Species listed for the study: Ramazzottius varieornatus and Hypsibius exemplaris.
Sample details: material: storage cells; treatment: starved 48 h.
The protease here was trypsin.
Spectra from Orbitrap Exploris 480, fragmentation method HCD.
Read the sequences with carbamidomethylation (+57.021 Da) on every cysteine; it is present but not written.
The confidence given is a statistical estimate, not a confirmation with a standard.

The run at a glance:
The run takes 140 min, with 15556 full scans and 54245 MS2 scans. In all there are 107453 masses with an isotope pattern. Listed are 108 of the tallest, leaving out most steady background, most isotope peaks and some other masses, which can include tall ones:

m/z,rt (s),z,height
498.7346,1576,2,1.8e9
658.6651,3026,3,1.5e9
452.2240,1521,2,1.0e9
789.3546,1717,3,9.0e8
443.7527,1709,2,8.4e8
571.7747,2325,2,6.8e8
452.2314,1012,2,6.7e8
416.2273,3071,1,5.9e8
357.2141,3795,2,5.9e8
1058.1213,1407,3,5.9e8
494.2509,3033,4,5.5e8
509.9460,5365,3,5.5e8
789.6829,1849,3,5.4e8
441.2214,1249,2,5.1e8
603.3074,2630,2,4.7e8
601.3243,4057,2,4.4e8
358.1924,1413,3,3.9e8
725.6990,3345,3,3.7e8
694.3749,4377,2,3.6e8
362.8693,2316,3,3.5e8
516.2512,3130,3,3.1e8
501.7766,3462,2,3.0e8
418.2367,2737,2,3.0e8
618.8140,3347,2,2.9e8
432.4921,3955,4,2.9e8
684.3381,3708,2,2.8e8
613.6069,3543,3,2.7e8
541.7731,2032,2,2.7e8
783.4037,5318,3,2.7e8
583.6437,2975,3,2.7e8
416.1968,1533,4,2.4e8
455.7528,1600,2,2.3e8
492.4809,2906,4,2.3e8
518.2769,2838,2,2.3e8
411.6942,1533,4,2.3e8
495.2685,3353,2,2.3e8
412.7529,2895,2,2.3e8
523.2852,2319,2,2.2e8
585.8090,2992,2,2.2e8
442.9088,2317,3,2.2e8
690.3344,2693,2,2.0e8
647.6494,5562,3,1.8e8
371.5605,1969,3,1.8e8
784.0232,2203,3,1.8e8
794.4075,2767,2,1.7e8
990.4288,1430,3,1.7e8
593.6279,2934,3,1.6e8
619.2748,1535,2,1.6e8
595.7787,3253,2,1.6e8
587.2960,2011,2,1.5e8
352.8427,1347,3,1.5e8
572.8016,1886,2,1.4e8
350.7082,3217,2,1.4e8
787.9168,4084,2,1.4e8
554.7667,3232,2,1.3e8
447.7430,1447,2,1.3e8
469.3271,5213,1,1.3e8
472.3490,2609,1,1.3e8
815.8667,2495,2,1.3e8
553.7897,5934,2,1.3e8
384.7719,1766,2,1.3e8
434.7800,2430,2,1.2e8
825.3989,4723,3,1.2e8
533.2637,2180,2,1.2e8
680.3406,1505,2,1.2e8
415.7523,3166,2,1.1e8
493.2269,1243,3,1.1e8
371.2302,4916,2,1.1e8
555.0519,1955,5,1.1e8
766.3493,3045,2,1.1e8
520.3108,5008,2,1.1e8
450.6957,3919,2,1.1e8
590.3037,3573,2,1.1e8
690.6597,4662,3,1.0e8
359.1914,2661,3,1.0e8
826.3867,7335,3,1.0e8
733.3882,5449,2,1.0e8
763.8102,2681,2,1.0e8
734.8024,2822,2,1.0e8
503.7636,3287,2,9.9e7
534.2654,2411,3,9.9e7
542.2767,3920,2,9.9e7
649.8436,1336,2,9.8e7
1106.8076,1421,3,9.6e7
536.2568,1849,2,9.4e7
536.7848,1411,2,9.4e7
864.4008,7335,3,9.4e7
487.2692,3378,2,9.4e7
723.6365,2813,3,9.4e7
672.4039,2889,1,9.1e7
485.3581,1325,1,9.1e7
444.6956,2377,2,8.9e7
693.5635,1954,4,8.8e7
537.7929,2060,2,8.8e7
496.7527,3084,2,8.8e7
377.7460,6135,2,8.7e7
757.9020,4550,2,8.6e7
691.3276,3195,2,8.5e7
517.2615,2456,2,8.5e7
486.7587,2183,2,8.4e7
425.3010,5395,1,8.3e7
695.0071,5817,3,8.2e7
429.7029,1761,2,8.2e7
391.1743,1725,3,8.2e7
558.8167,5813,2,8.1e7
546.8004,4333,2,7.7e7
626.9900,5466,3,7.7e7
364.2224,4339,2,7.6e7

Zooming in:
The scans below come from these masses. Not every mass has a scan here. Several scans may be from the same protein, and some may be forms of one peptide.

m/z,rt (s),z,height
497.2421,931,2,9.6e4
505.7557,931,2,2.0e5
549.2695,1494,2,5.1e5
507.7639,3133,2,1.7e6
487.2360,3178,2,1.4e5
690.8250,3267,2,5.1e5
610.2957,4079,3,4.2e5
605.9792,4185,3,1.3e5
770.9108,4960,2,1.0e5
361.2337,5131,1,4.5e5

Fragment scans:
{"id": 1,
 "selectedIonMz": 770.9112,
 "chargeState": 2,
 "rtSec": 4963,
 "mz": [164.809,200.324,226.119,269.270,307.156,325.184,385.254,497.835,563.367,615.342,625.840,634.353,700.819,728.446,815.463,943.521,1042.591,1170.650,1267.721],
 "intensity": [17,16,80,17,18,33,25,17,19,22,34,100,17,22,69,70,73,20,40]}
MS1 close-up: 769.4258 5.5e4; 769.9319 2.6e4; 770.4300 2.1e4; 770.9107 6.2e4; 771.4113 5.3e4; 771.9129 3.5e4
Annotation: y3 385.254 | y5 615.342 | y7 815.463 | y8 943.521 | y9 1042.591 | y10 1170.650 | y11++ 634.353 | y11-NH3++ 625.840 | int. PQ 226.119
Leading candidate: WSPQVQSITEPLR (0.99)
Source protein: Phosphotransferase (RvY_04713-1, A0A1D1USK5)

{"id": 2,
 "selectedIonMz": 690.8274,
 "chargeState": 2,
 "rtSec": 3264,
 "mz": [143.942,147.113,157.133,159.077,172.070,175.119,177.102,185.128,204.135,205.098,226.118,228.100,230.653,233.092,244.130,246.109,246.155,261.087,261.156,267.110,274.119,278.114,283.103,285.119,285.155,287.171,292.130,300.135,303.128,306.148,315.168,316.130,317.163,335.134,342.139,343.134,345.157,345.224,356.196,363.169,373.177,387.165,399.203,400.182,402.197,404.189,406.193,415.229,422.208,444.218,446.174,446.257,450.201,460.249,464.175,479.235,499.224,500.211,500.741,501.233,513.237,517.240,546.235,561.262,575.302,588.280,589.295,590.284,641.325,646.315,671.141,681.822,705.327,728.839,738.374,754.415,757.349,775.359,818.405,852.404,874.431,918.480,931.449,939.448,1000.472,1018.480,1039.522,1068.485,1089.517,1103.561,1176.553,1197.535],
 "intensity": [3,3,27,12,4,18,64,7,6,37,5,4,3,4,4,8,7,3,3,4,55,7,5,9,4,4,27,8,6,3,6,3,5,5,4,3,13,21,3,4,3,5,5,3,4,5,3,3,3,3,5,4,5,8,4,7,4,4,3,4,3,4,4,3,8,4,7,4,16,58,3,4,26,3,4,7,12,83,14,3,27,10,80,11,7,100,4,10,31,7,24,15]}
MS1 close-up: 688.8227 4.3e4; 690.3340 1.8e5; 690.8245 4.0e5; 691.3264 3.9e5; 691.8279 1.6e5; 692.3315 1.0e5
Annotation: y1 175.119 | y2 246.155 | y3 345.224 | y4 460.249 | y5 589.295 | y6 646.315 | y7 775.359 | y8 874.431 | y9 931.449 | y10 1018.480 | y11 1089.517 | y12 1176.553 | b2 205.098 | b3 292.130 | b4 363.169 | b5 450.201 | y7-H2O 757.349 | y10-H2O 1000.472 | y10-H2O++ 500.741 | y10-NH3++ 501.233 | b3-H2O 274.119 | b4-H2O 345.157 | b7-H2O 588.280 | a2 177.102 | prec-H2O++ 681.822 | int. SA 159.077 | int. SGV-H2O 226.118 | int. SAS-H2O 228.100 | int. SGV 244.130 | int. SAS 246.109 | int. SASG 303.128 | int. ASGV 315.168
Leading candidate: GFSASGVEGEDVAR (0.90)
Source protein: Phosphotransferase (RvY_04713-1, A0A1D1USK5)

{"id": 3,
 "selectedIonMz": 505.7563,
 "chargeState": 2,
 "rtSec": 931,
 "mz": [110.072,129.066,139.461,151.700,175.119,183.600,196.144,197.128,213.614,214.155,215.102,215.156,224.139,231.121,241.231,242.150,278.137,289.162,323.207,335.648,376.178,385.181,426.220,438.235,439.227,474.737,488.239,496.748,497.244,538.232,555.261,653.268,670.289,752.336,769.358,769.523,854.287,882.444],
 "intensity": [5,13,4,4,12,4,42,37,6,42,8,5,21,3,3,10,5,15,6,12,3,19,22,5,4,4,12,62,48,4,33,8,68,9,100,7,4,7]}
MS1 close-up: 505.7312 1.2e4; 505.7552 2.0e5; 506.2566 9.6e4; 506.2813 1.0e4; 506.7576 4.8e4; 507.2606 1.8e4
Annotation: y1 175.119 | y2 289.162 | y3 426.220 | y4 555.261 | y4++ 278.137 | y5 670.289 | y5++ 335.648 | y6 769.358 | y6++ 385.181 | y7 882.444 | b2 242.150 | y4-NH3 538.232 | y5-NH3 653.268 | y6-NH3 752.336 | y6-H2O++ 376.178 | b2-H2O 224.139 | b3-H2O 323.207 | b4-H2O 438.235 | a2 214.155 | prec-H2O++ 496.748 | prec-NH3++ 497.244 | int. VD 215.102 | H immonium 110.072 | a2 isotope 215.156
Leading candidate: QIVDEHNR (0.99)
Source protein: SCP domain-containing protein (RvY_16815-1, A0A1D1VZW9)

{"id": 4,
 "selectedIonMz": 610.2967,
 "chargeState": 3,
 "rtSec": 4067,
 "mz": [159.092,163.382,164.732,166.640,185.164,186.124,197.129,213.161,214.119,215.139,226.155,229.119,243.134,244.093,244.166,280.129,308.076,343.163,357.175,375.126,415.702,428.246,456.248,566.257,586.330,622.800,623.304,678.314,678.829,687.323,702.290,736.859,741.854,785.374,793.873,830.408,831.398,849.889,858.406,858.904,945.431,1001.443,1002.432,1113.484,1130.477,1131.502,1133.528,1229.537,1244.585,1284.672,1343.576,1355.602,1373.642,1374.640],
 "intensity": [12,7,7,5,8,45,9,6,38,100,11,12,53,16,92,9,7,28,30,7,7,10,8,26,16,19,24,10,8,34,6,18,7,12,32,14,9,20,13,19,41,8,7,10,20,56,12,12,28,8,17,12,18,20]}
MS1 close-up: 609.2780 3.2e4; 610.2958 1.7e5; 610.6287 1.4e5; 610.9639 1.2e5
Annotation: y2 244.166 | y5 586.330 | y7 830.408 | y7++ 415.702 | y8 945.431 | y9 1131.502 | y9++ 566.257 | y10 1244.585 | y10++ 622.800 | y11 1373.642 | y11++ 687.323 | y12++ 736.859 | y13++ 793.873 | y14++ 858.406 | b2 243.134 | b3 357.175 | b4 456.248 | y2-H2O 226.155 | y9-H2O 1113.484 | y11-H2O 1355.602 | y11-H2O++ 678.314 | y13-NH3++ 785.374 | y14-NH3++ 849.889 | a2 215.139 | int. NV-CO 186.124 | int. NV 214.119 | int. VE 229.119 | int. EN 244.093 | int. ENV 343.163 | W immonium 159.092 | y10++ isotope 623.304 | y14++ isotope 858.904 | y11 isotope 1374.640
Leading candidate: LENVELWDEDRGEPK (0.99)
Source protein: Phosphotransferase (RvY_04713-1, A0A1D1USK5)

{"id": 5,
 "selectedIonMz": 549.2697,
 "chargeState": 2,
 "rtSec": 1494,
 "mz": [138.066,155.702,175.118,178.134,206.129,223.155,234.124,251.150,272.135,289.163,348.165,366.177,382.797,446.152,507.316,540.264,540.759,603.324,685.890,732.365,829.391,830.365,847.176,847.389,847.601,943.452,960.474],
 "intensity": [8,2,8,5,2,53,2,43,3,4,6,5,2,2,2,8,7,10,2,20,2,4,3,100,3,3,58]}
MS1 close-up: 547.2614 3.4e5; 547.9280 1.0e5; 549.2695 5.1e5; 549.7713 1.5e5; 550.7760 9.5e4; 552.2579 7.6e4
Annotation: y1 175.118 | y2 289.163 | y5 603.324 | y6 732.365 | y7 847.389 | y8 960.474 | b2 251.150 | b3 366.177 | y2-NH3 272.135 | y7-NH3 830.365 | y8-NH3 943.452 | b3-H2O 348.165 | a2 223.155 | prec-H2O++ 540.264 | prec-NH3++ 540.759 | int. DENS 446.152
Leading candidate: HLDENSINR (0.99)
Source protein: Phosphotransferase (RvY_04713-1, A0A1D1USK5)

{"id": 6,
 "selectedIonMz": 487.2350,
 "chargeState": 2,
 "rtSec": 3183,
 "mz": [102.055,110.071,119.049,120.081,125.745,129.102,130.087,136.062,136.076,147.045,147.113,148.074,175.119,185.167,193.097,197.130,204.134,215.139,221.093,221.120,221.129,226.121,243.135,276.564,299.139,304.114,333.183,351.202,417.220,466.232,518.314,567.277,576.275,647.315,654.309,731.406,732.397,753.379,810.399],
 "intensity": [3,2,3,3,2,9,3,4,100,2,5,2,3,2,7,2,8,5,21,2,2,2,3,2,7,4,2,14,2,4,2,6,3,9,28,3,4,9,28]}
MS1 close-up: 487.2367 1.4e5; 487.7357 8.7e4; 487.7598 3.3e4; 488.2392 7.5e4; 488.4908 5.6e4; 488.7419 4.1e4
Annotation: y1 147.113 | y2 204.134 | y3 351.202 | y4 466.232 | y5 567.277 | y6 654.309 | y7 753.379 | y8 810.399 | b2 221.093 | y1-H2O 129.102 | y1-NH3 130.087 | a2 193.097 | int. STD 304.114 | F immonium 120.081 | Y immonium 136.076
Leading candidate: YGVSTDFGK (0.99)
Source protein: SCP domain-containing protein (RvY_16815-1, A0A1D1VZW9)

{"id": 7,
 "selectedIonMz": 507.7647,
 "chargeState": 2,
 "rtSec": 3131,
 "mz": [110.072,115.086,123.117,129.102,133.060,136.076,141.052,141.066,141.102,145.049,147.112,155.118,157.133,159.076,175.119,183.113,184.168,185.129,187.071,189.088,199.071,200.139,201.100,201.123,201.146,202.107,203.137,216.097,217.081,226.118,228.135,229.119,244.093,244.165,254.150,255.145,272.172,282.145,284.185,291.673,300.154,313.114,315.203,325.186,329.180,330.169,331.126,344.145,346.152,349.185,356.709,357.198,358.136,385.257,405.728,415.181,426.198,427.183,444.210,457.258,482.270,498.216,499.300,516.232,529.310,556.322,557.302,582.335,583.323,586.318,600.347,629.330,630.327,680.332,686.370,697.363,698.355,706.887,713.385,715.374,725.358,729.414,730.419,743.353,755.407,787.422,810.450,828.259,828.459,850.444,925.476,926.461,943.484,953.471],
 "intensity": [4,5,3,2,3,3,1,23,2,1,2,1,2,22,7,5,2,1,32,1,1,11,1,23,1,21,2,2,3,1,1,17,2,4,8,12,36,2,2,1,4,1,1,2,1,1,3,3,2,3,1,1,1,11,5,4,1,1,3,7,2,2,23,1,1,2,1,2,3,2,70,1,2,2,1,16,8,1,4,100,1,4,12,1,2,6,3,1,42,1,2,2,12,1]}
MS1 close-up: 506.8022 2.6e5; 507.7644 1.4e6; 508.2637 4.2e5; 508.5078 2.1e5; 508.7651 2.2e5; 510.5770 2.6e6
Annotation: y1 175.119 | y2 272.172 | y3 385.257 | y4 499.300 | y5 600.347 | y6 715.374 | y7 828.459 | y8 943.484 | b2 187.071 | b3 300.154 | b4 415.181 | b5 516.232 | b7 743.353 | y2-NH3 255.145 | y4-NH3 482.270 | y5-H2O 582.335 | y5-NH3 583.323 | y5-H2O++ 291.673 | y6-H2O 697.363 | y6-H2O++ 349.185 | y7-H2O 810.450 | y7-H2O++ 405.728 | y8-H2O 925.476 | y8-NH3 926.461 | b3-H2O 282.145 | b5-H2O 498.216 | a2 159.076 | int. DT-CO 189.088 | int. DT-H2O 199.071 | int. NL-CO 200.139 | int. DL-CO 201.123 | int. TN 216.097 | int. DT 217.081 | int. NL 228.135 | int. DL 229.119 | int. DTN-H2O 313.114 | int. NLP 325.186 | int. TNL 329.180 | int. DTN 331.126 | int. DLD 344.145 | int. LDTN 444.210
Leading candidate: ADLDTNLPR (0.99)
Source protein: SCP domain-containing protein (RvY_16815-1, A0A1D1VZW9)

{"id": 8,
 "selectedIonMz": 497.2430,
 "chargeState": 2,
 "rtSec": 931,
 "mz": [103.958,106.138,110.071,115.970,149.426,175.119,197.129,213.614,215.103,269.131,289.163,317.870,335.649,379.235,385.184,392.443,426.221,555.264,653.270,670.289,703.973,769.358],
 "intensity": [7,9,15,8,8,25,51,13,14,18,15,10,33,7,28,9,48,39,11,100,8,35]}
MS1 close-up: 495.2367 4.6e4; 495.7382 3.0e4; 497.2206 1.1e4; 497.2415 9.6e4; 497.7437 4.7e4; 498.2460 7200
Against scan 3, the neutral mass is about 17.03 Da lighter. Shared peaks include that scan's y1, y2, y3, y4, y5, y5++, y6 and y6++.
Annotation: y1 175.119 | y2 289.163 | y3 426.221 | y4 555.264 | y5 670.289 | y5++ 335.649 | y6 769.358 | y6++ 385.184 | y4-H2O++ 269.131 | y5-NH3 653.270 | a2 197.129 | int. VD 215.103 | H immonium 110.071
Leading candidate: [Gln->pyro-Glu]-QIVDEHNR (0.99)
Source protein: SCP domain-containing protein (RvY_16815-1, A0A1D1VZW9)

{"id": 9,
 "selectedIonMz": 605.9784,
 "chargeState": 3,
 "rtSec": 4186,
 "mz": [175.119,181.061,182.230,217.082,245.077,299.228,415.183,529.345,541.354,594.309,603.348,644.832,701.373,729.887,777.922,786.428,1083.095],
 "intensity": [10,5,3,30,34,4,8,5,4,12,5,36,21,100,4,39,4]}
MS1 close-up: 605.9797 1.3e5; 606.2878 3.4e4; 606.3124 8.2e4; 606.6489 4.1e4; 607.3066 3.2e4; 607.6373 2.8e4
Annotation: y1 175.119 | y5 529.345 | y11++ 594.309 | y12++ 644.832 | y13++ 701.373 | y14++ 729.887 | y15++ 786.428 | b2 245.077 | b4 415.183 | y15-NH3++ 777.922 | a2 217.082
Leading candidate: DELGITNASRDDAALVR (0.90)
Source protein: Phosphotransferase (RvY_04713-1, A0A1D1USK5)

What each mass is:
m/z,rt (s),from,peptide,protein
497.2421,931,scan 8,[Gln->pyro-Glu]-QIVDEHNR,SCP domain-containing protein (A0A1D1VZW9)
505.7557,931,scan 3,QIVDEHNR,SCP domain-containing protein (A0A1D1VZW9)
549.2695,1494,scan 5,HLDENSINR,Phosphotransferase (A0A1D1USK5)
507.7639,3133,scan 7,ADLDTNLPR,SCP domain-containing protein (A0A1D1VZW9)
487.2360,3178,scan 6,YGVSTDFGK,SCP domain-containing protein (A0A1D1VZW9)
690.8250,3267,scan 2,GFSASGVEGEDVAR,Phosphotransferase (A0A1D1USK5)
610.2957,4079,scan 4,LENVELWDEDRGEPK,Phosphotransferase (A0A1D1USK5)
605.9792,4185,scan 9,DELGITNASRDDAALVR,Phosphotransferase (A0A1D1USK5)
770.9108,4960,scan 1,WSPQVQSITEPLR,Phosphotransferase (A0A1D1USK5)
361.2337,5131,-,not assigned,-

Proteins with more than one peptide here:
- Scans 1, 2, 4, 5 and 9: 5 peptides of Phosphotransferase (RvY_04713-1, A0A1D1USK5). These scans cover residues 7-19, 160-173, 228-242, 269-277 and 348-364 of its 452 residues.
- Scans 3, 6, 7 and 8: 3 peptides of SCP domain-containing protein (RvY_16815-1, A0A1D1VZW9). These scans cover residues 67-75, 79-86 and 166-174 of its 338 residues.